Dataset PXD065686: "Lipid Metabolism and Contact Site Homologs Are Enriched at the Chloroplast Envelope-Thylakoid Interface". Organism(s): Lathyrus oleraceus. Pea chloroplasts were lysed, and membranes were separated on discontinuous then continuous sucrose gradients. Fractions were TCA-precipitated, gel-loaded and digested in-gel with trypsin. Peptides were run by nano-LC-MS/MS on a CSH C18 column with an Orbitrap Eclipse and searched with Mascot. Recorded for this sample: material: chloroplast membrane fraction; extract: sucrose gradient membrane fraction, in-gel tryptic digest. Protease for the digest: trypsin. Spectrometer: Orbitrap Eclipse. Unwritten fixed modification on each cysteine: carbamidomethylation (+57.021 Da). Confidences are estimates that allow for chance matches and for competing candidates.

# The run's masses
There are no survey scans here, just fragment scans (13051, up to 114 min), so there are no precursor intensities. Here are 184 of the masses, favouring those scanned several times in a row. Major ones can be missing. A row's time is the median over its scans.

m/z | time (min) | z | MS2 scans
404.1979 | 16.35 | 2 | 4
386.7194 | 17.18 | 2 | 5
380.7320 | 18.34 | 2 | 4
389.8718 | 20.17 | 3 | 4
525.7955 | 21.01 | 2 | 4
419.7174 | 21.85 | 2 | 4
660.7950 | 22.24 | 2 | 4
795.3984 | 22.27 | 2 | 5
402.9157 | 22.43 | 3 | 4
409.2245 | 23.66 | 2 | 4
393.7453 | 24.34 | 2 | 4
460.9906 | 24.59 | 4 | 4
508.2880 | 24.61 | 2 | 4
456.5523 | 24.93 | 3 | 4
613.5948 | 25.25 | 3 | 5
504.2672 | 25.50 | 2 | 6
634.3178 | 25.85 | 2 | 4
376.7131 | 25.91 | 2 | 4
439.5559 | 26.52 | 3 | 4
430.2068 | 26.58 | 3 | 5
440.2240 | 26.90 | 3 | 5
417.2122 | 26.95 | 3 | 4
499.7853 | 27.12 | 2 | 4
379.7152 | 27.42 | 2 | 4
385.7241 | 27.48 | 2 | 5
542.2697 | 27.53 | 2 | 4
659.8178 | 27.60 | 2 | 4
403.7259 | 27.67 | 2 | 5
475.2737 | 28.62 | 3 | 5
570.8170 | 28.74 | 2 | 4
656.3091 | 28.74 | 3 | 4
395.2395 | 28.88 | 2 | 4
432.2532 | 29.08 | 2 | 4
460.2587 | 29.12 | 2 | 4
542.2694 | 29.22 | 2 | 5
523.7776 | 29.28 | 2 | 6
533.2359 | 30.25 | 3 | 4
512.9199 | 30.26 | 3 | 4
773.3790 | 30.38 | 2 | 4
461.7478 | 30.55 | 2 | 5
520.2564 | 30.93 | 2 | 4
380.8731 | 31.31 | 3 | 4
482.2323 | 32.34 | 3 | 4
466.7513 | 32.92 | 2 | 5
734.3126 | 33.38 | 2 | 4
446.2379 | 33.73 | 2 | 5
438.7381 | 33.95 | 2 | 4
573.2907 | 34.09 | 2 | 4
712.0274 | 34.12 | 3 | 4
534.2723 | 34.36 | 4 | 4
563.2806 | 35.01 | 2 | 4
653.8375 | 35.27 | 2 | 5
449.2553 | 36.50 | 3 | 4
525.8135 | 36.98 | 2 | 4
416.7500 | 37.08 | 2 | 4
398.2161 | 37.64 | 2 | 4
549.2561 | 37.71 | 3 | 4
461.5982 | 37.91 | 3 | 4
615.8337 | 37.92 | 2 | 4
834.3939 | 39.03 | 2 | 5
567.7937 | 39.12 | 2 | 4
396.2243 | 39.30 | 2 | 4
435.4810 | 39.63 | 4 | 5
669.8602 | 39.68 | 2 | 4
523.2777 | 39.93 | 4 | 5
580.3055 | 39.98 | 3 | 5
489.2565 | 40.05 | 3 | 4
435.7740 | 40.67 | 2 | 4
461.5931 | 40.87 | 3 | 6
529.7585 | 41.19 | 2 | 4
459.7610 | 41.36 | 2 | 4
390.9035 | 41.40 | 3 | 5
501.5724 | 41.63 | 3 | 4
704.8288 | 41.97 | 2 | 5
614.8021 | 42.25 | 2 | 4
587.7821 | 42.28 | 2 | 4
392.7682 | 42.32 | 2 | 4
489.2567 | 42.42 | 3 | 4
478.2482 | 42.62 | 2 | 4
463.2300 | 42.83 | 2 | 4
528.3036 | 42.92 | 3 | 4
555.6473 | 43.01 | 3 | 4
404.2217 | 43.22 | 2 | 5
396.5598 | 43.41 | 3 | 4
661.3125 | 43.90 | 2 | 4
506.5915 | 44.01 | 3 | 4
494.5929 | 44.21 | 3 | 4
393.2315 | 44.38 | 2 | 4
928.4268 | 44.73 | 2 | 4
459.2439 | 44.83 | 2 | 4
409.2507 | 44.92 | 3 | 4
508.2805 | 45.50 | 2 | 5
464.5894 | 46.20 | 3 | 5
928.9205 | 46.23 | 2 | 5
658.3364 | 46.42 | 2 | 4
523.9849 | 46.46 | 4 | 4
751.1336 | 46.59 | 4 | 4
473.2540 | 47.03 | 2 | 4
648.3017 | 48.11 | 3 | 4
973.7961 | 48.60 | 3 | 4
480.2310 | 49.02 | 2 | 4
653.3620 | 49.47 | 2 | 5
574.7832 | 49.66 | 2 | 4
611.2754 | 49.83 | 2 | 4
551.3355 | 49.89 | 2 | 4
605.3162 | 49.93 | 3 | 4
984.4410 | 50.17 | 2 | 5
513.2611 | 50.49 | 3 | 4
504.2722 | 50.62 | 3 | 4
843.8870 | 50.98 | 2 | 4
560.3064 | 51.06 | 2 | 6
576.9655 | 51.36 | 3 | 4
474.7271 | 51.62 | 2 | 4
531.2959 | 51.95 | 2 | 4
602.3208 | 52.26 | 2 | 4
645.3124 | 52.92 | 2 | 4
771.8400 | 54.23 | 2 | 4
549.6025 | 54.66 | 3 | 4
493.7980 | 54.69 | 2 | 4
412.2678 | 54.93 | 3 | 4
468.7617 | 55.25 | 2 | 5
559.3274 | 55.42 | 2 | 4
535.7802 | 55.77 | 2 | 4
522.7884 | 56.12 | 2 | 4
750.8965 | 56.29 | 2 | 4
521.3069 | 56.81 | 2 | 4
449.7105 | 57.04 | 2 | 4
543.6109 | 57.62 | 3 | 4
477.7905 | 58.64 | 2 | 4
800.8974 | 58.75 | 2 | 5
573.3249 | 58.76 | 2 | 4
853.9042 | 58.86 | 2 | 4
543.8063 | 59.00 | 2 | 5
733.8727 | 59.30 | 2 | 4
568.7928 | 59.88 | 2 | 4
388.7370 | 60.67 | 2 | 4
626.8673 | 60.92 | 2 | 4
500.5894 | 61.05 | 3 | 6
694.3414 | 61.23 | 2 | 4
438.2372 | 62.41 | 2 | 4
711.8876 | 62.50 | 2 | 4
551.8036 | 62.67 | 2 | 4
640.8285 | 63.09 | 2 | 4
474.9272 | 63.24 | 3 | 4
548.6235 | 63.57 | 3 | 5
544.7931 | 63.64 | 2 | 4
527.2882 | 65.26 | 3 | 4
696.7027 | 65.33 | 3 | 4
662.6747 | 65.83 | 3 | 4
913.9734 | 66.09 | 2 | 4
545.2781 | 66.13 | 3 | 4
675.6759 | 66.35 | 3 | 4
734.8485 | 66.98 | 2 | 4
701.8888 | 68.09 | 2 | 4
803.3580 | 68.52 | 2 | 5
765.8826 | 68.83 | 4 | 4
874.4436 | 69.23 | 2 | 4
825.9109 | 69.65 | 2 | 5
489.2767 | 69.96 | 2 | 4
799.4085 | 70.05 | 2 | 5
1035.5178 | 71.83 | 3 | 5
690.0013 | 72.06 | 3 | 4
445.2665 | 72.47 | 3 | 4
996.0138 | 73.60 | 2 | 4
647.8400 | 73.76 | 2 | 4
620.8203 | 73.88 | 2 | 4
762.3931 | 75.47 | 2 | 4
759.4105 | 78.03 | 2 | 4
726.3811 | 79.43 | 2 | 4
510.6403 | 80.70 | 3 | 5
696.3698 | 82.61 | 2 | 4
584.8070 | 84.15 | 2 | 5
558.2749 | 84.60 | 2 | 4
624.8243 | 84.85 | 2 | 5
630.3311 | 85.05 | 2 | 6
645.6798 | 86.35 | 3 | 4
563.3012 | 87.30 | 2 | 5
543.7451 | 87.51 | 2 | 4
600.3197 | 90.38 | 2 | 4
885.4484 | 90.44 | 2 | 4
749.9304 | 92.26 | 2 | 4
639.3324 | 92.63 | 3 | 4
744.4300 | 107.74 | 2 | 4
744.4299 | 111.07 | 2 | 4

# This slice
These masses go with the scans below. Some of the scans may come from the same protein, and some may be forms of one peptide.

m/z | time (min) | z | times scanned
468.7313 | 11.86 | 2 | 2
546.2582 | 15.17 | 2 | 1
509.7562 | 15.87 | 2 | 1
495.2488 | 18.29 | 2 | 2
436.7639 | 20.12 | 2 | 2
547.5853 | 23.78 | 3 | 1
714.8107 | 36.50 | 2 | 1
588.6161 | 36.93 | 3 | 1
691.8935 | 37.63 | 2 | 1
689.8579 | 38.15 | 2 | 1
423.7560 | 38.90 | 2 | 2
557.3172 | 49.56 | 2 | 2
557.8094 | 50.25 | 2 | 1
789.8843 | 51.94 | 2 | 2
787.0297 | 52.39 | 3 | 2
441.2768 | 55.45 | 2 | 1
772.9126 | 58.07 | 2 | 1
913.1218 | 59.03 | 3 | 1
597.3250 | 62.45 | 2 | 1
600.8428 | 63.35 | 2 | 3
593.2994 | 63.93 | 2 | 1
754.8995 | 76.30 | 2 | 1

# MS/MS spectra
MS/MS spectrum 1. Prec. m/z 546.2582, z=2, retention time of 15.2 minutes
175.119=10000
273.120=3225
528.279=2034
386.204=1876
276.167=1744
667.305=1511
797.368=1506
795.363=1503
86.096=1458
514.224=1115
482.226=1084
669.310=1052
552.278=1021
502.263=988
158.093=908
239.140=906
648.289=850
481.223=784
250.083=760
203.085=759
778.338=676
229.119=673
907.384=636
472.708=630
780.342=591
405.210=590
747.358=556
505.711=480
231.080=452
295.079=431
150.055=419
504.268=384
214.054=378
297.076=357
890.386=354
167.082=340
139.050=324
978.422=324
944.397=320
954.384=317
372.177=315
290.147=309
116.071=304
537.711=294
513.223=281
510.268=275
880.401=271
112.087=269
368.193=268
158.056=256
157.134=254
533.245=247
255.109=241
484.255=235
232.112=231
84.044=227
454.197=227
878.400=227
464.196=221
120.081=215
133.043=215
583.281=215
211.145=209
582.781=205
Proposed peptide: IACVNCQAR
Conf.: confident
Close rivals: none found
Assigned peaks: {"Q-NH3 immonium": 84.044, "L/I immonium": 86.096, "R-NH3 immonium": 112.087, "C(cam) immonium": 133.043, "a2": 157.134, "y1-NH3": 158.093, "y1": 175.119, "y7++": 454.197, "y5": 648.289, "y6": 747.358, "y7": 907.384, "y8": 978.422}

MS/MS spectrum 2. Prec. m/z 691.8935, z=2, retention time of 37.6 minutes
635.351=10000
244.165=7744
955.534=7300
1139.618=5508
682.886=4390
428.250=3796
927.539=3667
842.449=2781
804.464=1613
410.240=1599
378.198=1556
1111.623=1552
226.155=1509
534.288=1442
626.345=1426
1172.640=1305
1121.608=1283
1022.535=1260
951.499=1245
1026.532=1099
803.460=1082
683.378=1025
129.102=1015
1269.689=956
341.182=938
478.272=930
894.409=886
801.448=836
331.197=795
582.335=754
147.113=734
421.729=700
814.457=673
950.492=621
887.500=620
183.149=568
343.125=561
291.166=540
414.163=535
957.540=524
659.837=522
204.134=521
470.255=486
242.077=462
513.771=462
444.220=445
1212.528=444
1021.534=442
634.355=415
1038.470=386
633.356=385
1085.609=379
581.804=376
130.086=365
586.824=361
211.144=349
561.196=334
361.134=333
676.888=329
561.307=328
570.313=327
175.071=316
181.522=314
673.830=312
Proposed peptide: IPSQRPYIPSPK
Conf.: confident
Close rivals: none found
Assigned peaks: {"y1-H2O": 129.102, "y1-NH3": 130.086, "y1": 147.113, "a2": 183.149, "b2": 211.144, "y2-H2O": 226.155, "y2": 244.165, "y3": 331.197, "y4-H2O": 410.240, "b7++": 421.729, "y4": 428.250, "b8++": 478.272, "b10-H2O++": 561.307, "b10++": 570.313, "b5": 582.335, "y10++": 586.824, "y11-H2O++": 626.345, "y11++": 635.351, "precursor-H2O++": 682.886, "precursor-NH3++": 683.378, "y7": 801.448, "a7": 814.457, "b7": 842.449, "a8": 927.539, "b8": 955.534, "y9": 1085.609, "a10": 1111.623, "b10-H2O": 1121.608, "b10": 1139.618, "y10": 1172.640, "y11": 1269.689}
Another precursor seems to contribute: DSGTAM(+15.99)LGVGVSSGK (2+, m/z 691.34): y2 204.134, y3 291.166, b4 361.134, y4 378.198, y6 534.288, y7 633.356, y9 803.460, y10 950.492, y11 1021.534

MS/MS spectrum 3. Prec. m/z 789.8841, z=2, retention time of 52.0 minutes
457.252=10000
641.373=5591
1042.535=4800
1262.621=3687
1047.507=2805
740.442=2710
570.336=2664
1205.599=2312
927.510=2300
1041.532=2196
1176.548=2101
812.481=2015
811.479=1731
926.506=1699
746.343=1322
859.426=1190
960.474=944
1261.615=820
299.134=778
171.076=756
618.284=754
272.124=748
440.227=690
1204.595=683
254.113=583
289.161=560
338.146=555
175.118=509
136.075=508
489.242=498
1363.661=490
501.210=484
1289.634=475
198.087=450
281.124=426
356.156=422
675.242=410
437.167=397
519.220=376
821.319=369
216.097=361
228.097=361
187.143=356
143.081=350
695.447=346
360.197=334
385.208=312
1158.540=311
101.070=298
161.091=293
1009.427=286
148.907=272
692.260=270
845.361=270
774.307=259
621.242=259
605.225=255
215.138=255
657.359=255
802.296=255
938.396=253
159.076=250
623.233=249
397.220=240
Proposed peptide: TSTLESTLQEANER
Conf.: confident
Close rivals: none found
Assigned peaks: {"Q immonium": 101.070, "a2": 161.091, "b2-H2O": 171.076, "y1": 175.118, "b3-H2O": 272.124, "b4-H2O": 385.208, "y4": 489.242, "y5": 618.284, "y6": 746.343, "y7": 859.426, "y8": 960.474, "y9": 1047.507, "y10-H2O": 1158.540, "y10": 1176.548, "y11": 1289.634}

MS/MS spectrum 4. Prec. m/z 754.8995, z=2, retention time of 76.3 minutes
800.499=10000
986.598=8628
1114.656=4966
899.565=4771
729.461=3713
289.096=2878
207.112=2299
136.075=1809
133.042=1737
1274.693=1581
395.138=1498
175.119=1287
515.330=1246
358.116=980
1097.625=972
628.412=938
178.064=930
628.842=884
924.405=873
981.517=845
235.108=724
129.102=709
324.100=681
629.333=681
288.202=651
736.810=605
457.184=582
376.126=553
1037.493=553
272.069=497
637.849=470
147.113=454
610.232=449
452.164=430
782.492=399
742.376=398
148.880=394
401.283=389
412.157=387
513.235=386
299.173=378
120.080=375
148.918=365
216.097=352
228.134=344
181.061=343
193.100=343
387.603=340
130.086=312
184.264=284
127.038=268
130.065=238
Proposed peptide: AYCQSVATLNLLR
Conf.: confident
Close rivals: none found
Assigned peaks: {"C(cam) immonium": 133.042, "Y immonium": 136.075, "y1": 175.119, "a2": 207.112, "int. QS": 216.097, "int. LN": 228.134, "b2": 235.108, "y2": 288.202, "int. CQ": 289.096, "int. YC": 324.100, "int. CQS-H2O": 358.116, "int. CQS": 376.126, "b3": 395.138, "y3": 401.283, "y4": 515.330, "b5": 610.232, "y5": 628.412, "y11-H2O++": 628.842, "y11-NH3++": 629.333, "y11++": 637.849, "y6": 729.461, "y7-H2O": 782.492, "y7": 800.499, "y8": 899.565, "y9": 986.598, "y10-NH3": 1097.625, "y10": 1114.656, "y11": 1274.693}

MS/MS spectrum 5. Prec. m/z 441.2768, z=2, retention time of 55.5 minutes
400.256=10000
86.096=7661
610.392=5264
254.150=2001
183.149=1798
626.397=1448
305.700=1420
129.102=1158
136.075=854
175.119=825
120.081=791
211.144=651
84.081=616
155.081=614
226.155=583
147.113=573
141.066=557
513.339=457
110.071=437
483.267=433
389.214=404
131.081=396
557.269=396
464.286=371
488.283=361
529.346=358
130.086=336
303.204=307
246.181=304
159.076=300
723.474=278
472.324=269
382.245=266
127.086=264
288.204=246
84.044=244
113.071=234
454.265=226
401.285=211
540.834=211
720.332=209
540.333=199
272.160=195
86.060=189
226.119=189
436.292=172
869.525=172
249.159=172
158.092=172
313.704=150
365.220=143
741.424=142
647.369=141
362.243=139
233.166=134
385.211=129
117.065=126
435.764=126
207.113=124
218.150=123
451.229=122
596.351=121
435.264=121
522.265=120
Proposed peptide: GTIPIPGVK
Conf.: confident
Close rivals: none found
Assigned peaks: {"K-NH3 immonium": 84.081, "L/I immonium": 86.096, "int. PG-CO": 127.086, "y1-H2O": 129.102, "y1-NH3": 130.086, "a2": 131.081, "b2-H2O": 141.066, "y1": 147.113, "int. PG": 155.081, "b2": 159.076, "int. IP-CO": 183.149, "int. IP": 211.144, "y2": 246.181, "b3-H2O": 254.150, "b3": 272.160, "y3": 303.204, "y6++": 305.700, "y7++": 362.243, "int. PIPG": 365.220, "y4-H2O": 382.245, "y4": 400.256, "b5-H2O": 464.286, "y5": 513.339, "y6": 610.392, "y7": 723.474}
Another precursor seems to contribute: DIRGDYLVVDR (3+, m/z 440.90): y1 175.119, y3 389.214, y4 488.283, b5 557.269, b6 720.332

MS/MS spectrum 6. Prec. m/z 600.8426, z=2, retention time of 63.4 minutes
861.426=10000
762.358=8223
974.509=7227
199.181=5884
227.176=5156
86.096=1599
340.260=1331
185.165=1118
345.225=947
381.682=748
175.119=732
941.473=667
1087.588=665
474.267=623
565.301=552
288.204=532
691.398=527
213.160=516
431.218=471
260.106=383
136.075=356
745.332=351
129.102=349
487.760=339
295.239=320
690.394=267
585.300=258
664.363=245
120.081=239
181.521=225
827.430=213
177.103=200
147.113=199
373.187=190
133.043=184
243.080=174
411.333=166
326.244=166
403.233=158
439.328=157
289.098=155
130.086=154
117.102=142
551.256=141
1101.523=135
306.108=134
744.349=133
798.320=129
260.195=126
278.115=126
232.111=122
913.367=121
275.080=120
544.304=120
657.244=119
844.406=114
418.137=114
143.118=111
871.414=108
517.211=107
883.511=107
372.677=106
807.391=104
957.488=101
Proposed peptide: LLIVCQEGLR
Conf.: confident
Close rivals: none found
Assigned peaks: {"L/I immonium": 86.096, "C(cam) immonium": 133.043, "y1": 175.119, "int. IV-CO": 185.165, "a2": 199.181, "int. IV": 213.160, "b2": 227.176, "int. VC-CO": 232.111, "int. VC": 260.106, "y2": 288.204, "int. CQ": 289.098, "int. LIV": 326.244, "b3": 340.260, "y3": 345.225, "y6-H2O++": 372.677, "y6++": 381.682, "a4": 411.333, "int. CQE": 418.137, "y7++": 431.218, "b4": 439.328, "y4": 474.267, "y8++": 487.760, "int. VCQE": 517.211, "y9++": 544.304, "y5-NH3": 585.300, "y6-H2O": 744.349, "y6-NH3": 745.332, "y6": 762.358, "y7-NH3": 844.406, "y7": 861.426, "y8-NH3": 957.488, "y8": 974.509, "y9": 1087.588}

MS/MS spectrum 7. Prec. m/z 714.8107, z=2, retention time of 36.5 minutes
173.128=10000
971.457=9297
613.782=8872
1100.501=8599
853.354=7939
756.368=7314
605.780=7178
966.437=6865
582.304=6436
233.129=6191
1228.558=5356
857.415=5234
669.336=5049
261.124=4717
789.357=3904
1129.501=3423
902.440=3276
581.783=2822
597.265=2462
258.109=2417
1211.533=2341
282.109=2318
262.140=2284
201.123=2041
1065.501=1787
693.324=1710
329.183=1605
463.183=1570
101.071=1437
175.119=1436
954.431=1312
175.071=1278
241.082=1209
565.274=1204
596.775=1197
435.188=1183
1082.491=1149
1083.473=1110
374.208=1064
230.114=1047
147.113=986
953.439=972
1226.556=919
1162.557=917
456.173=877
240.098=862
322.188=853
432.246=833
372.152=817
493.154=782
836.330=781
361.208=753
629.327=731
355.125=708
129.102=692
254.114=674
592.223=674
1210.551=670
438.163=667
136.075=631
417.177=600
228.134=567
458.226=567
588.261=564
Proposed peptide: DSPYICNM(+15.99)AVDK
Conf.: confident
Close rivals: none found
Assigned peaks: {"y1-H2O": 129.102, "Y immonium": 136.075, "y1": 147.113, "a2": 175.071, "y2": 262.140, "b3-H2O": 282.109, "y3": 361.208, "int. PYI": 374.208, "y4": 432.246, "a4": 435.188, "b4": 463.183, "int. CNM(+15.99)A": 493.154, "y10-CH4SO++": 581.783, "y10++": 613.782, "y6-CH4SO": 629.327, "y6": 693.324, "y7-CH4SO": 789.357, "y7-NH3": 836.330, "y7": 853.354, "y8-CH4SO": 902.440, "y8": 966.437, "y9-CH4SO": 1065.501, "y9": 1129.501, "y10-CH4SO": 1162.557, "y10": 1226.556}
Another precursor seems to contribute: TVQENTSSPYFR (2+, m/z 714.84): y1 175.119, b2 201.123, y2 322.188, b3 329.183, b4 458.226, y4 582.304, y5 669.336, y6 756.368, y7 857.415, y8 971.457, y9 1100.501, y10 1228.558

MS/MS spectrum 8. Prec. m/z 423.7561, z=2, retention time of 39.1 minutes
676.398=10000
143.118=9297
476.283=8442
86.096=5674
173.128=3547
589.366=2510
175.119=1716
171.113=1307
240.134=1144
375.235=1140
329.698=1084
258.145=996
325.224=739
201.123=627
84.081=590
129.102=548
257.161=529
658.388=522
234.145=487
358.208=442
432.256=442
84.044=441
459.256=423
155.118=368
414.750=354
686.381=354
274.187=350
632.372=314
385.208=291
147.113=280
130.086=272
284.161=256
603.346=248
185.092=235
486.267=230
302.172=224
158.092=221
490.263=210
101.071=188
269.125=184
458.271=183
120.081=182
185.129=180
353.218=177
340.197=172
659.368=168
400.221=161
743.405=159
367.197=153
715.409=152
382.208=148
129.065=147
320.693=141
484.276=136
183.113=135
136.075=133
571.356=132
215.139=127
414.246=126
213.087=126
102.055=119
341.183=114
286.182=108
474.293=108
Proposed peptide: GLSITTVR
Conf.: confident
Close rivals: none found
Assigned peaks: {"L/I immonium": 86.096, "a2": 143.118, "y1-NH3": 158.092, "b2": 171.113, "int. LS-CO": 173.128, "y1": 175.119, "int. LS-H2O": 183.113, "int. LS": 201.123, "int. IT": 215.139, "b3-H2O": 240.134, "y2-NH3": 257.161, "b3": 258.145, "y2": 274.187, "int. SIT-H2O": 284.161, "y5-H2O++": 286.182, "int. SIT": 302.172, "y6-H2O++": 329.698, "b4-H2O": 353.218, "y3-NH3": 358.208, "y3": 375.235, "precursor-H2O++": 414.750, "y4-H2O": 458.271, "y4-NH3": 459.256, "y4": 476.283, "y5-H2O": 571.356, "y5": 589.366, "y6-H2O": 658.388, "y6-NH3": 659.368, "y6": 676.398}

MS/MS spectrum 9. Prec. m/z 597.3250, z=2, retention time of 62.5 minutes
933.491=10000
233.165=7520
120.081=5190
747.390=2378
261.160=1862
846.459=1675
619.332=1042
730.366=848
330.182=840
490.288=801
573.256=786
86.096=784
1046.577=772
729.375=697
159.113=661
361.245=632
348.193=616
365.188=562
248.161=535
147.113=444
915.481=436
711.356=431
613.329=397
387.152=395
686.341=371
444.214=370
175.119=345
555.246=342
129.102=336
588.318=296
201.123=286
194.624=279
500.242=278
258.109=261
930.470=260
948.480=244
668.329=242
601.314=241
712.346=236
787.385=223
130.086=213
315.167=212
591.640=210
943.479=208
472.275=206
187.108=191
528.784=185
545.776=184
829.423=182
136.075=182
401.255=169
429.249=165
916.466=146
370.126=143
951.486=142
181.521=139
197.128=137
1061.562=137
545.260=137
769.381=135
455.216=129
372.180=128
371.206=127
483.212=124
Proposed peptide: FLSVQEELTK
Conf.: confident
Close rivals: none found
Assigned peaks: {"L/I immonium": 86.096, "F immonium": 120.081, "y1-H2O": 129.102, "y1-NH3": 130.086, "y1": 147.113, "int. SV-CO": 159.113, "int. SV": 187.108, "int. LS": 201.123, "a2": 233.165, "y2": 248.161, "int. QE": 258.109, "b2": 261.160, "int. SVQ": 315.167, "b3-H2O": 330.182, "b3": 348.193, "y3": 361.245, "int. EEL": 372.180, "int. QEE": 387.152, "b4-H2O": 429.249, "y4-H2O": 472.275, "y4": 490.288, "precursor-H2O++": 588.318, "y5": 619.332, "y6-H2O": 729.375, "y6-NH3": 730.366, "y6": 747.390, "y7": 846.459, "y8-H2O": 915.481, "y8-NH3": 916.466, "y8": 933.491, "y9": 1046.577}
Another precursor seems to contribute: RVDELFSTIPEDGRR (3+, m/z 597.31): y1 175.119, b3 371.206, b5 613.329, b8 948.480, b9 1061.562

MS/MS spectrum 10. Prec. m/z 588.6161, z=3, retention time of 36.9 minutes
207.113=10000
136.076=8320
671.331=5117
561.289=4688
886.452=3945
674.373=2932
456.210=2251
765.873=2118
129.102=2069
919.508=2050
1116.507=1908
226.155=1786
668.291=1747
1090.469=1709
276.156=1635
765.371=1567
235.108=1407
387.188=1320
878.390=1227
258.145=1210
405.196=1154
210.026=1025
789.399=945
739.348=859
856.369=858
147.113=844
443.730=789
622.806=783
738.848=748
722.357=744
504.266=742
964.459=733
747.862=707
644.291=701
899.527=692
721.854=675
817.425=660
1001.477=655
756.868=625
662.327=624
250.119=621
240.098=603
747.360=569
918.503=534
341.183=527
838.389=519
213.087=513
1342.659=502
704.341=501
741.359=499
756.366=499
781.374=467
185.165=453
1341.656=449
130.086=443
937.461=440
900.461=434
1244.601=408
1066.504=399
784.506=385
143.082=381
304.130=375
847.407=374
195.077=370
Proposed peptide: AYSTPKDDPDLGVEEK
Conf.: confident
Close rivals: none found
Assigned peaks: {"y1-H2O": 129.102, "y1-NH3": 130.086, "Y immonium": 136.076, "y1": 147.113, "a2": 207.113, "int. DP": 213.087, "int. PK": 226.155, "b2": 235.108, "y2-H2O": 258.145, "y2": 276.156, "b3-H2O": 304.130, "int. PKD": 341.183, "y3-H2O": 387.188, "y3": 405.196, "y8++": 443.730, "int. PKDD": 456.210, "y4": 504.266, "y5": 561.289, "y11++": 622.806, "y12-H2O++": 662.327, "int. PKDDPD": 668.291, "y12++": 671.331, "y6": 674.373, "y13++": 721.854, "y13++ iso1": 722.357, "y14-H2O++": 756.366, "y14-H2O++ iso1": 756.868, "y14++": 765.371, "y14++ iso1": 765.873, "y7": 789.399, "y15-NH3++": 838.389, "b8": 878.390, "y8": 886.452, "y9": 1001.477, "b10": 1090.469, "y10": 1116.507, "y11": 1244.601, "y12": 1341.656, "y12 iso1": 1342.659}

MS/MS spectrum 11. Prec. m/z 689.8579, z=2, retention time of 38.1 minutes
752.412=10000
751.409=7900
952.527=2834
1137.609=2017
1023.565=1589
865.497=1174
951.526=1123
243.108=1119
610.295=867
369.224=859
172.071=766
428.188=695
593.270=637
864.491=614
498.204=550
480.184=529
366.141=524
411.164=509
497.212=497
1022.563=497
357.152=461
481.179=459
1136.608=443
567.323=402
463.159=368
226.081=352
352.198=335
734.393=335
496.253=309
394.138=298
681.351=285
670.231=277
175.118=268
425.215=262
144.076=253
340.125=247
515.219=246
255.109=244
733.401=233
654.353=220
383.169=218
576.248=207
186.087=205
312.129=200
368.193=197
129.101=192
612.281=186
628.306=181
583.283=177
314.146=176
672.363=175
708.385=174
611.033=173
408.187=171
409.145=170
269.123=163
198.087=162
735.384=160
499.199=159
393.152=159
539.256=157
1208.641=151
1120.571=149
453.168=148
Proposed peptide: NGANASIPSPTPPR
Conf.: confident
Close rivals: none found
Assigned peaks: {"a2": 144.076, "b2": 172.071, "y1": 175.118, "int. AN": 186.087, "b3-NH3": 226.081, "b3": 243.108, "int. GANA": 314.146, "b4-NH3": 340.125, "y3-NH3": 352.198, "b4": 357.152, "y3": 369.224, "b5-NH3": 411.164, "b5": 428.188, "b6-H2O": 497.212, "b6": 515.219, "y5": 567.323, "b7-H2O": 610.295, "b7": 628.306, "y6": 654.353, "y7-H2O": 733.401, "y7": 751.409, "y8": 864.491, "y9": 951.526, "y10": 1022.563, "y11": 1136.608}

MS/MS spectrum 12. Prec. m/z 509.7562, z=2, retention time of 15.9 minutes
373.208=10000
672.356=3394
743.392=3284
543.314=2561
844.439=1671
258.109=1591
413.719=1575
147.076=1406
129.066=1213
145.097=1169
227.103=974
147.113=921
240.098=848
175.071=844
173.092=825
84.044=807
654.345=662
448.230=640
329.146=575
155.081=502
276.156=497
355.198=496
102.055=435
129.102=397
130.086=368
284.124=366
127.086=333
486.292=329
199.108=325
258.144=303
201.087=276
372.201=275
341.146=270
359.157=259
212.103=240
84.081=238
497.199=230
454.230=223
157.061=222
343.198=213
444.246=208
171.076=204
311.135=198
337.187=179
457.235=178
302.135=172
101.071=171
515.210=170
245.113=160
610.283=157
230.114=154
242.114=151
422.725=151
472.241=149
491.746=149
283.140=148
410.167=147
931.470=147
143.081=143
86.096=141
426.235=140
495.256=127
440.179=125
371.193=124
Proposed peptide: SSTAEGIPEK
Conf.: confident
Close rivals: none found
Assigned peaks: {"E-H2O immonium": 84.044, "K-NH3 immonium": 84.081, "L/I immonium": 86.096, "E immonium": 102.055, "y1-H2O": 129.102, "y1-NH3": 130.086, "int. TA-CO": 145.097, "a2": 147.076, "y1": 147.113, "int. TA-H2O": 155.081, "b2-H2O": 157.061, "int. TA": 173.092, "b2": 175.071, "int. PE-CO": 199.108, "int. AE": 201.087, "int. PE": 227.103, "b3-H2O": 258.109, "y2-H2O": 258.144, "y2": 276.156, "int. TAE-H2O": 284.124, "int. TAE": 302.135, "b4-H2O": 329.146, "y3-H2O": 355.198, "int. TAEG": 359.157, "int. AEGI": 371.193, "y7++": 372.201, "y3": 373.208, "y8-H2O++": 413.719, "y8++": 422.725, "y9-H2O++": 457.235, "y4": 486.292, "b6-H2O": 515.210, "y5": 543.314, "y6-H2O": 654.345, "y6": 672.356, "y7": 743.392, "y8": 844.439, "y9": 931.470}

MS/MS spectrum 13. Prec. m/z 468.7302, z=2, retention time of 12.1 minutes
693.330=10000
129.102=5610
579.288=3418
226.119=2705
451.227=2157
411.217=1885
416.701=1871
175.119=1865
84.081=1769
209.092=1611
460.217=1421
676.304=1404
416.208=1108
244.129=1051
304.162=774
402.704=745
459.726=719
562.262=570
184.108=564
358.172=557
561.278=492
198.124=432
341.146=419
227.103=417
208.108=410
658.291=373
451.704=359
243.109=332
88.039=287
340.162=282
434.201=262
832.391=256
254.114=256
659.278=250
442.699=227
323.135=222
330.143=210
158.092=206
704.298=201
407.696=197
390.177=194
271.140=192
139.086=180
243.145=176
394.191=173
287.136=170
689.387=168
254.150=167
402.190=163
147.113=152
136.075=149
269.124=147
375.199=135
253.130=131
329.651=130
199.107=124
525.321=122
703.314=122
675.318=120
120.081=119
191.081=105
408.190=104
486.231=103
Proposed peptide: DKNQFER
Conf.: confident
Close rivals: none found
Assigned peaks: {"K-NH3 immonium": 84.081, "a1": 88.039, "F immonium": 120.081, "y1-NH3": 158.092, "y1": 175.119, "b2-H2O": 226.119, "b2-NH3": 227.103, "int. NQ": 243.109, "int. KN": 243.145, "b2": 244.129, "y2-NH3": 287.136, "y2": 304.162, "b3-H2O": 340.162, "b3-NH3": 341.146, "b3": 358.172, "int. NQF": 390.177, "y6-NH3++": 402.704, "y6++": 411.217, "y3-NH3": 434.201, "y3": 451.227, "precursor-H2O++": 459.726, "precursor-NH3++": 460.217, "b4": 486.231, "y4-H2O": 561.278, "y4-NH3": 562.262, "y4": 579.288, "y5-H2O": 675.318, "y5-NH3": 676.304, "y5": 693.330}

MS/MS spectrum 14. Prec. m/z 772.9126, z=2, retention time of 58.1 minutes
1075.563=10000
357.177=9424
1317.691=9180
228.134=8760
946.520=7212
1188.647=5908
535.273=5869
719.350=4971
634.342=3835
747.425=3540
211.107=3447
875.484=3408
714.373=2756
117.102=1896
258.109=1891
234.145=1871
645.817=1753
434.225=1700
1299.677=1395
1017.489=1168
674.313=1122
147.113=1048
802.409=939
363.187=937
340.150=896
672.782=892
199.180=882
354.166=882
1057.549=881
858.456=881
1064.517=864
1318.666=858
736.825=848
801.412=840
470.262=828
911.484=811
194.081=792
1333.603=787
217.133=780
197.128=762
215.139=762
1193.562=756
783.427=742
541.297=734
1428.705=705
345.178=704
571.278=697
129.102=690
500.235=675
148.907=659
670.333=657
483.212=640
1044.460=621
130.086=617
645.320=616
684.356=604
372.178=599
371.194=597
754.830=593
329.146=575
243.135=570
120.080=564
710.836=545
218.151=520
Proposed peptide: VQEIEAQLVTAESK
Conf.: confident
Close rivals: none found
Assigned peaks: {"y1-H2O": 129.102, "y1-NH3": 130.086, "y1": 147.113, "b2-NH3": 211.107, "int. EI-CO": 215.139, "b2": 228.134, "y2": 234.145, "int. EI": 243.135, "int. QE": 258.109, "int. EAQ": 329.146, "b3-NH3": 340.150, "y3-H2O": 345.178, "int. EIE-H2O": 354.166, "b3": 357.177, "y3": 363.187, "int. QEI": 371.194, "int. EIE": 372.178, "y4": 434.225, "b4": 470.262, "int. QEIE": 500.235, "y5": 535.273, "y6": 634.342, "y13-H2O++": 714.373, "y7": 747.425, "y8-NH3": 858.456, "y8": 875.484, "b8": 911.484, "y9": 946.520, "y10-H2O": 1057.549, "y10": 1075.563, "y11": 1188.647, "y12-H2O": 1299.677, "y12": 1317.691}

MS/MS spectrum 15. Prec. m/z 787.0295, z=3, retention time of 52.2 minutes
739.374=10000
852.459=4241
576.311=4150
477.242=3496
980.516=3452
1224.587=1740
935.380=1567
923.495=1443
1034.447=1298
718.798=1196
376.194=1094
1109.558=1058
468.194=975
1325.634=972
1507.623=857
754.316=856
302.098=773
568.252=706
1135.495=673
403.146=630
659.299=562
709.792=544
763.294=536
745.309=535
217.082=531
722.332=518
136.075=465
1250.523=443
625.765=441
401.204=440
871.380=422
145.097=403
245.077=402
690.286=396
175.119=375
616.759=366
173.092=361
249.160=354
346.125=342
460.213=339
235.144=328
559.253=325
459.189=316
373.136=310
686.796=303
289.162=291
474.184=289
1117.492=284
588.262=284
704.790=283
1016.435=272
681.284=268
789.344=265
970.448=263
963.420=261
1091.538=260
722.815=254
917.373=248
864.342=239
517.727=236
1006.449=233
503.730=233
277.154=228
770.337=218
Proposed peptide: ATDDKGAEM(+15.99)VTDEGAIYVTSNR
Conf.: confident
Close rivals: none found
Assigned peaks: {"Y immonium": 136.075, "a2": 145.097, "b2": 173.092, "y1": 175.119, "int. TD": 217.082, "int. DE": 245.077, "int. IY-CO": 249.160, "int. IY": 277.154, "y2": 289.162, "int. DEG": 302.098, "int. TDE": 346.125, "int. DEGA": 373.136, "y3": 376.194, "b4": 403.146, "b9-H2O++": 459.189, "y4-NH3": 460.213, "b9++": 468.194, "y4": 477.242, "b10++": 517.727, "b11++": 568.252, "y5": 576.311, "b6": 588.262, "b12-H2O++": 616.759, "b12++": 625.765, "b7": 659.299, "b13-H2O++": 681.284, "b13++": 690.286, "b14-H2O++": 709.792, "b14++": 718.798, "y6": 739.374, "b15-H2O++": 745.309, "b15++": 754.316, "b8-H2O": 770.337, "y7": 852.459, "b9-CH4SO": 871.380, "b9-H2O": 917.373, "y8": 923.495, "b9": 935.380, "b10-CH4SO": 970.448, "y9": 980.516, "a10": 1006.449, "b10-H2O": 1016.435, "b10": 1034.447, "y10": 1109.558, "b11-H2O": 1117.492, "b11": 1135.495, "y11": 1224.587, "b12": 1250.523, "y12": 1325.634, "b15": 1507.623}

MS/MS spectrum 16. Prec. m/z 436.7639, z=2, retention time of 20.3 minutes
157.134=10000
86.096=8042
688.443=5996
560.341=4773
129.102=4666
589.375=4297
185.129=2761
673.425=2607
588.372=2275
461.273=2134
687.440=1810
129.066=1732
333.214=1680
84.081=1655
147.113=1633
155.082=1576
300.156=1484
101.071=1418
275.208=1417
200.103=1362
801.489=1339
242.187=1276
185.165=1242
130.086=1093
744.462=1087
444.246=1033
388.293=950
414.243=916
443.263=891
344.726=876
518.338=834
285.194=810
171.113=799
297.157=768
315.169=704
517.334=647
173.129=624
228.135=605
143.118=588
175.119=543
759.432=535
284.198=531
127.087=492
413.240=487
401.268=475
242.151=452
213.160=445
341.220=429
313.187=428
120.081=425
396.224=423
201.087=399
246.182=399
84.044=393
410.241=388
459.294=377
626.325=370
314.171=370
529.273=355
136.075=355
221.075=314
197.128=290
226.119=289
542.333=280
Proposed peptide: AGALVQSVK
Conf.: confident
Close rivals: none found
Assigned peaks: {"Q-NH3 immonium": 84.044, "K-NH3 immonium": 84.081, "L/I immonium": 86.096, "a2": 101.071, "b2": 129.066, "y1-H2O": 129.102, "y1-NH3": 130.086, "y1": 147.113, "b3": 200.103, "int. GAL": 242.151, "y2": 246.182, "a4": 285.194, "int. VQS-H2O": 297.157, "b4": 313.187, "int. VQS": 315.169, "y3": 333.214, "int. LVQ": 341.220, "y4-H2O": 443.263, "y4-NH3": 444.246, "y4": 461.273, "y5-H2O": 542.333, "y5": 560.341, "y6": 673.425, "y7": 744.462, "y8": 801.489}
Another precursor seems to contribute: ALVAELKK (2+, m/z 436.28): b2 185.129, y2 275.208, b3 284.198, y3 388.293, y4 517.334, y5 588.372, y6 687.440

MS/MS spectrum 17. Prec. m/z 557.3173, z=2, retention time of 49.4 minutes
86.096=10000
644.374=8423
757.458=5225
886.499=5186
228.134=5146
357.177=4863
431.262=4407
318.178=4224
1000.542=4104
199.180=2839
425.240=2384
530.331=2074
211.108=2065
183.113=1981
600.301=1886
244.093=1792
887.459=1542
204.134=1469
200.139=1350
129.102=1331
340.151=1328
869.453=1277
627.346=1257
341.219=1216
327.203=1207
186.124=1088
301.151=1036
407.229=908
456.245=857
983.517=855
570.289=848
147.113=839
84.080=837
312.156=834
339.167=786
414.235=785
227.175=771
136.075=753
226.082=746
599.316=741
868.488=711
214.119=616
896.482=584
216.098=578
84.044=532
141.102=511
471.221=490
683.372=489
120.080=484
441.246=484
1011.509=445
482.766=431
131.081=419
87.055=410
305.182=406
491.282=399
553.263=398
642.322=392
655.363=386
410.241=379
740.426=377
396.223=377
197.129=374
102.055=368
Proposed peptide: INEINVLNGK
Conf.: confident
Close rivals: none found
Assigned peaks: {"E-H2O immonium": 84.044, "K-NH3 immonium": 84.080, "L/I immonium": 86.096, "N immonium": 87.055, "E immonium": 102.055, "y1-H2O": 129.102, "y1": 147.113, "y2-H2O": 186.124, "a2": 200.139, "y2": 204.134, "b2-NH3": 211.108, "int. NV": 214.119, "int. NE-CO": 216.098, "int. NE-H2O": 226.082, "b2": 228.134, "int. NE": 244.093, "y3-NH3": 301.151, "y3": 318.178, "int. INV": 327.203, "b3-H2O": 339.167, "b3-NH3": 340.151, "b3": 357.177, "y4-NH3": 414.235, "y4": 431.262, "int. NVLN": 441.246, "int. EINV": 456.245, "int. NEIN": 471.221, "y5": 530.331, "y6-NH3": 627.346, "y6": 644.374, "b6": 683.372, "y7-NH3": 740.426, "y7": 757.458, "y8-H2O": 868.488, "y8": 886.499, "y9-NH3": 983.517, "y9": 1000.542}

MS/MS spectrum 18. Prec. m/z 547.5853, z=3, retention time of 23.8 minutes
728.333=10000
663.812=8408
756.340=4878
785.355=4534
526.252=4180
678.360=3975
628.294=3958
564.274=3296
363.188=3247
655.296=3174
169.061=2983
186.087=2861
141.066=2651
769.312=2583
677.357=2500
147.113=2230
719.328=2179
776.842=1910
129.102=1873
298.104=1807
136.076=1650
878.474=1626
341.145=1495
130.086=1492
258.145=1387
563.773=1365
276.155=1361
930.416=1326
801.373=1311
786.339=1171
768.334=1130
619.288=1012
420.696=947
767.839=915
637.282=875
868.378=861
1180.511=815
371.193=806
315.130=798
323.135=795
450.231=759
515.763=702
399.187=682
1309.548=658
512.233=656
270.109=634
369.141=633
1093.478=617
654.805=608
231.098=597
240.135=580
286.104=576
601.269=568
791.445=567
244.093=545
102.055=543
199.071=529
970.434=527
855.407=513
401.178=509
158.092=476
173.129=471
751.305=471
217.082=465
Proposed peptide: ANEAERDVTEYSEK
Conf.: confident
Close rivals: none found
Assigned peaks: {"E immonium": 102.055, "y1-H2O": 129.102, "y1-NH3": 130.086, "Y immonium": 136.076, "y1": 147.113, "a2": 158.092, "b2-NH3": 169.061, "b2": 186.087, "int. SE-H2O": 199.071, "int. SE": 217.082, "int. TE": 231.098, "int. NE": 244.093, "y2-H2O": 258.145, "y2": 276.155, "b3-NH3": 298.104, "b3": 315.130, "y3": 363.188, "b4-NH3": 369.141, "int. ERD": 401.178, "y4": 526.252, "y9++": 563.773, "y10-H2O++": 619.288, "y10++": 628.294, "y5-H2O": 637.282, "y11-H2O++": 654.805, "y5": 655.296, "y11++": 663.812, "y12-H2O++": 719.328, "y12++": 728.333, "y6": 756.340, "b7-H2O": 768.334, "b7-NH3": 769.312, "y13-NH3++": 776.842, "y13++": 785.355, "b7": 786.339, "y7": 855.407, "b8-NH3": 868.378, "y8": 970.434}

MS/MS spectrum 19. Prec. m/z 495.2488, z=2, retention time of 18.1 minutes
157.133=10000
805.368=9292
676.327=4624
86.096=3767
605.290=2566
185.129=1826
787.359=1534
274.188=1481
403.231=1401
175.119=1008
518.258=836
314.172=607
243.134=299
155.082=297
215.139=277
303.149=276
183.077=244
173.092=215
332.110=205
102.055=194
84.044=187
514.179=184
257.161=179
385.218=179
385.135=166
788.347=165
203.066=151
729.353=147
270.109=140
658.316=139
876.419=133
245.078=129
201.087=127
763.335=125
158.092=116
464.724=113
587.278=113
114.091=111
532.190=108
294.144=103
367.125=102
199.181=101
Proposed peptide: AIEASDEVR
Conf.: confident
Close rivals: none found
Assigned peaks: {"E-H2O immonium": 84.044, "L/I immonium": 86.096, "E immonium": 102.055, "a2": 157.133, "y1-NH3": 158.092, "int. EA-CO": 173.092, "y1": 175.119, "int. EA-H2O": 183.077, "b2": 185.129, "int. EA": 201.087, "int. SD": 203.066, "int. IE-CO": 215.139, "int. IE": 243.134, "int. DE": 245.078, "y2-NH3": 257.161, "y2": 274.188, "y5-H2O++": 294.144, "y5++": 303.149, "b3": 314.172, "int. SDE": 332.110, "y3-H2O": 385.218, "y3": 403.231, "y4": 518.258, "y5": 605.290, "y6-H2O": 658.316, "y6": 676.327, "y7-H2O": 787.359, "y7-NH3": 788.347, "y7": 805.368}

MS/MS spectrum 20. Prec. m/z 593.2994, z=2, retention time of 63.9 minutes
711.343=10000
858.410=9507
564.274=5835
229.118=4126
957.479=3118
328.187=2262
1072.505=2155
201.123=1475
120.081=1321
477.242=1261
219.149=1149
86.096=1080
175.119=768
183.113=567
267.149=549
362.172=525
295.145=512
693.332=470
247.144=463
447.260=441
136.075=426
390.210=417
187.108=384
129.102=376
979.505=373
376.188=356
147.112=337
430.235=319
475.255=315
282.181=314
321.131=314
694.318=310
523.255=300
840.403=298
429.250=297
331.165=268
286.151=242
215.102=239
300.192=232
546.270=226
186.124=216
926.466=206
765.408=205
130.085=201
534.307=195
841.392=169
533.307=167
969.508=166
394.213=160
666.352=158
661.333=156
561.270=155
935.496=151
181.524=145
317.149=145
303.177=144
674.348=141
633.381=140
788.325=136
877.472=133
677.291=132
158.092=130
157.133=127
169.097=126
Proposed peptide: IDVFFSSSQR
Conf.: confident
Close rivals: none found
Assigned peaks: {"L/I immonium": 86.096, "F immonium": 120.081, "y1-NH3": 158.092, "y1": 175.119, "int. DV-CO": 187.108, "a2": 201.123, "int. DV": 215.102, "int. VF-CO": 219.149, "b2": 229.118, "int. VF": 247.144, "int. FF-CO": 267.149, "y2-NH3": 286.151, "int. FF": 295.145, "a3": 300.192, "y2": 303.177, "b3": 328.187, "int. DVF": 362.172, "y3": 390.210, "int. VFF": 394.213, "a4": 447.260, "b4": 475.255, "y4": 477.242, "y5": 564.274, "y6-H2O": 693.332, "y6-NH3": 694.318, "y6": 711.343, "y7-H2O": 840.403, "y7": 858.410, "y8": 957.479, "y9": 1072.505}

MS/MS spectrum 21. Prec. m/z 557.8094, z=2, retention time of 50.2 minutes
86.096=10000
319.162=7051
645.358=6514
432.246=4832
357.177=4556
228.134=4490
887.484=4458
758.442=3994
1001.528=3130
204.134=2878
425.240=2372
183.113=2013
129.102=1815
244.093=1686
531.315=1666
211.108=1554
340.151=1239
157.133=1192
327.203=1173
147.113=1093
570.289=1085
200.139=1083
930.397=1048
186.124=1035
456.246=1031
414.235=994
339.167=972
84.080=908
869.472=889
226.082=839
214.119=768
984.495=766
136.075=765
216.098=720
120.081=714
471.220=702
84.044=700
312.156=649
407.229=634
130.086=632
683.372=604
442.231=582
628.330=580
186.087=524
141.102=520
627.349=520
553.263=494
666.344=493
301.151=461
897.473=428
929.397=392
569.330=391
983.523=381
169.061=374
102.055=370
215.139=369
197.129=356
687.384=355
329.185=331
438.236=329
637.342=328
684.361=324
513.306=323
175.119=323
Relative to scan 17, the neutral mass is about 0.98 Da heavier. Shared peaks include that scan's b2, b3, b6, y1 and y2. Moved by the same mass: scan 17's y3 to 319.162, y4 to 432.246, y5 to 531.315, y6 to 645.358, y7 to 758.442.
Proposed peptide: INEINVLN(+0.98)GK
Conf.: confident
Close rivals: none found
Assigned peaks: {"E-H2O immonium": 84.044, "K-NH3 immonium": 84.080, "L/I immonium": 86.096, "E immonium": 102.055, "y1-H2O": 129.102, "y1-NH3": 130.086, "y1": 147.113, "y2-H2O": 186.124, "a2": 200.139, "y2": 204.134, "b2-NH3": 211.108, "int. NV": 214.119, "int. NE-CO": 216.098, "int. NE-H2O": 226.082, "b2": 228.134, "int. NE": 244.093, "y3-H2O": 301.151, "y3": 319.162, "int. INV": 327.203, "a3": 329.185, "b3-H2O": 339.167, "b3-NH3": 340.151, "b3": 357.177, "y4-H2O": 414.235, "y4": 432.246, "int. NVLN(+0.98)": 442.231, "int. EINV": 456.246, "int. NEIN": 471.220, "y5": 531.315, "y6-NH3": 628.330, "y6": 645.358, "b6-NH3": 666.344, "b6": 683.372, "y7": 758.442, "y8-H2O": 869.472, "y8": 887.484, "y9-H2O": 983.523, "y9-NH3": 984.495, "y9": 1001.528}

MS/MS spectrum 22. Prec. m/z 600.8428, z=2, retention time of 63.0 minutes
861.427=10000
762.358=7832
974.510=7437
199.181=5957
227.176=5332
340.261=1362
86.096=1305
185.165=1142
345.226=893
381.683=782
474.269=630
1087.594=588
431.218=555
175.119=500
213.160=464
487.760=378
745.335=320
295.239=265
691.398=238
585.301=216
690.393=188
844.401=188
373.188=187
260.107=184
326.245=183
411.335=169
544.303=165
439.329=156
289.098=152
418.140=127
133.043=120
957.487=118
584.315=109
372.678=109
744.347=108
The same precursor as scan 6 and at about the same time. The peaks in common include scan 6's y6, y6++, y7, y7++, y8, y8++, y9 and y9++.
Proposed peptide: LLIVCQEGLR
Conf.: confident
Close rivals: none found
Assigned peaks: {"L/I immonium": 86.096, "C(cam) immonium": 133.043, "y1": 175.119, "int. IV-CO": 185.165, "a2": 199.181, "int. IV": 213.160, "b2": 227.176, "int. VC": 260.107, "int. CQ": 289.098, "int. LIV": 326.245, "b3": 340.261, "y3": 345.226, "y6-H2O++": 372.678, "y6++": 381.683, "a4": 411.335, "int. CQE": 418.140, "y7++": 431.218, "b4": 439.329, "y4": 474.269, "y8++": 487.760, "y9++": 544.303, "y5-H2O": 584.315, "y5-NH3": 585.301, "y6-H2O": 744.347, "y6-NH3": 745.335, "y6": 762.358, "y7-NH3": 844.401, "y7": 861.427, "y8-NH3": 957.487, "y8": 974.510, "y9": 1087.594}

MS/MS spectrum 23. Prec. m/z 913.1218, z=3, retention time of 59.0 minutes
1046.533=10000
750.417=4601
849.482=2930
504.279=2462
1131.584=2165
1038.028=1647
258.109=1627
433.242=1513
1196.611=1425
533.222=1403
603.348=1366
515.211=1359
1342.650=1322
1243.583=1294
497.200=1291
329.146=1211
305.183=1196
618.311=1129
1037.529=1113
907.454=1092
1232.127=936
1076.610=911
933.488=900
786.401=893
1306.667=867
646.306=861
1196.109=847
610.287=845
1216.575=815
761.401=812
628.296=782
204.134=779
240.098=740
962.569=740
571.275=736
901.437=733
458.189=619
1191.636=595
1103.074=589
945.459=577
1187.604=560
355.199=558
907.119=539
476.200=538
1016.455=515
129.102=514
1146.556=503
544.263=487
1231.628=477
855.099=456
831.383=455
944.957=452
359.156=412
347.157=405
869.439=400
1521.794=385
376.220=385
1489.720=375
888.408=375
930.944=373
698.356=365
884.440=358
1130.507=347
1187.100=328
Proposed peptide: SSTAEGIPEKTDSKDDNLVFVAGATGK
Conf.: confident
Close rivals: none found
Assigned peaks: {"y1-H2O": 129.102, "y2": 204.134, "b3-H2O": 258.109, "y3": 305.183, "b4-H2O": 329.146, "b4": 347.157, "int. PEK": 355.199, "int. KDD": 359.156, "y4": 376.220, "y5": 433.242, "b5-H2O": 458.189, "b5": 476.200, "y6": 504.279, "b6-H2O": 515.211, "b6": 533.222, "int. PEKTD": 571.275, "y7": 603.348, "a7": 618.311, "b7-H2O": 628.296, "b7": 646.306, "y8": 750.417, "y15++": 761.401, "b16++": 831.383, "y9": 849.482, "y25+++": 855.099, "y17++": 869.439, "b17++": 888.408, "precursor-H2O+++": 907.119, "precursor-NH3+++": 907.454, "y18++": 933.488, "y10": 962.569, "y20-H2O++": 1037.529, "y20-NH3++": 1038.028, "y20++": 1046.533, "y11": 1076.610, "y21++": 1103.074, "y22++": 1131.584, "y23-H2O++": 1187.100, "y23-NH3++": 1187.604, "y12": 1191.636, "y23++": 1196.109, "y23++ iso1": 1196.611, "b12": 1216.575, "y24++": 1231.628, "y24++ iso1": 1232.127, "y13": 1306.667, "y15": 1521.794}

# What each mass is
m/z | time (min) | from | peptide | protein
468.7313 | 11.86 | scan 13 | DKNQFER | Rhodanese-like domain-containing protein 9 (A0A9D5AYL7)
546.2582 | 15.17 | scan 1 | IACVNCQAR | Uncharacterized protein (A0A9D5BFJ3)
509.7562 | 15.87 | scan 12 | SSTAEGIPEK | TIC62
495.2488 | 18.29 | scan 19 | AIEASDEVR | 60S ribosomal protein L19 (A0A9D4YIQ2)
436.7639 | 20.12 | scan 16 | AGALVQSVK | TIC62
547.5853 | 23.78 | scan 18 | ANEAERDVTEYSEK | Uncharacterized protein (A0A9D4VSV0)
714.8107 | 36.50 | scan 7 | DSPYICNM(+15.99)AVDK | N-acetyltransferase domain-containing protein (A0A9D4YGZ8)
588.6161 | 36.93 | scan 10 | AYSTPKDDPDLGVEEK | Ascorbate transporter (A0A9D4XMV0)
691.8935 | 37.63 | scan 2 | IPSQRPYIPSPK | TIC62
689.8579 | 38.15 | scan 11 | NGANASIPSPTPPR | N-acetyltransferase domain-containing protein (A0A9D4YGZ8)
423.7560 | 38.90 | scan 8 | GLSITTVR | Ascorbate transporter (A0A9D4XMV0)
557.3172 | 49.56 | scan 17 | INEINVLNGK | Uncharacterized protein (A0A9D4VSV0)
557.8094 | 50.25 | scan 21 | INEINVLN(+0.98)GK | Uncharacterized protein (A0A9D4VSV0)
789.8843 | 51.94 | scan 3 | TSTLESTLQEANER | Uncharacterized protein (A0A9D4VSV0)
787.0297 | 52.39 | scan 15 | ATDDKGAEM(+15.99)VTDEGAIYVTSNR | Photosynthesis system II assembly factor Ycf48/Hcf136-like domain-containing protein (A0A9D4ZY36)
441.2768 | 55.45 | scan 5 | GTIPIPGVK | Pyridoxine 4-dehydrogenase (A0A9D4WPL1)
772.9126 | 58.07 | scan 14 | VQEIEAQLVTAESK | Uncharacterized protein (A0A9D4VSV0)
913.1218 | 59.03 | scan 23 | SSTAEGIPEKTDSKDDNLVFVAGATGK | TIC62
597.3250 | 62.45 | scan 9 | FLSVQEELTK | Uncharacterized protein (A0A9D4VSV0)
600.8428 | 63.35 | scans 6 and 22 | LLIVCQEGLR | Rhodanese-like domain-containing protein 9 (A0A9D5AYL7)
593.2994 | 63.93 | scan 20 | IDVFFSSSQR | Uncharacterized protein (A0A9D5BFJ3)
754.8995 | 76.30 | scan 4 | AYCQSVATLNLLR | Phospho-2-dehydro-3-deoxyheptonate aldolase (A0A9D5BRX0)

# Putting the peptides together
- Scans 1 and 20: 2 peptides of Uncharacterized protein (KIW84_011662, A0A9D5BFJ3). These scans cover residues 28-37 and 91-99 of its 110 residues.
- Scans 2, 12, 16 and 23: 4 peptides of Protein TIC 62, chloroplastic (TIC62, Q8SKU2). These scans cover residues 73-99, 125-133 and 333-344 of its 534 residues.
- Scans 3, 9, 14, 17, 18 and 21: 5 peptides of Uncharacterized protein (KIW84_074098, A0A9D4VSV0). These scans cover residues 380-389, 520-533, 681-694, 1158-1171 and 1201-1210 of its 1360 residues.
- Scans 6, 13 and 22: 2 peptides of Rhodanese-like domain-containing protein 9 (KIW84_032379, A0A9D5AYL7). These scans cover residues 71-77 and 139-148 of its 234 residues.
- Scans 7 and 11: 2 peptides of N-acetyltransferase domain-containing protein (KIW84_023260, A0A9D4YGZ8). These scans cover residues 180-205 of its 294 residues.
- Scans 8 and 10: 2 peptides of Ascorbate transporter (KIW84_045294, A0A9D4XMV0). These scans cover residues 357-372 and 464-471 of its 588 residues.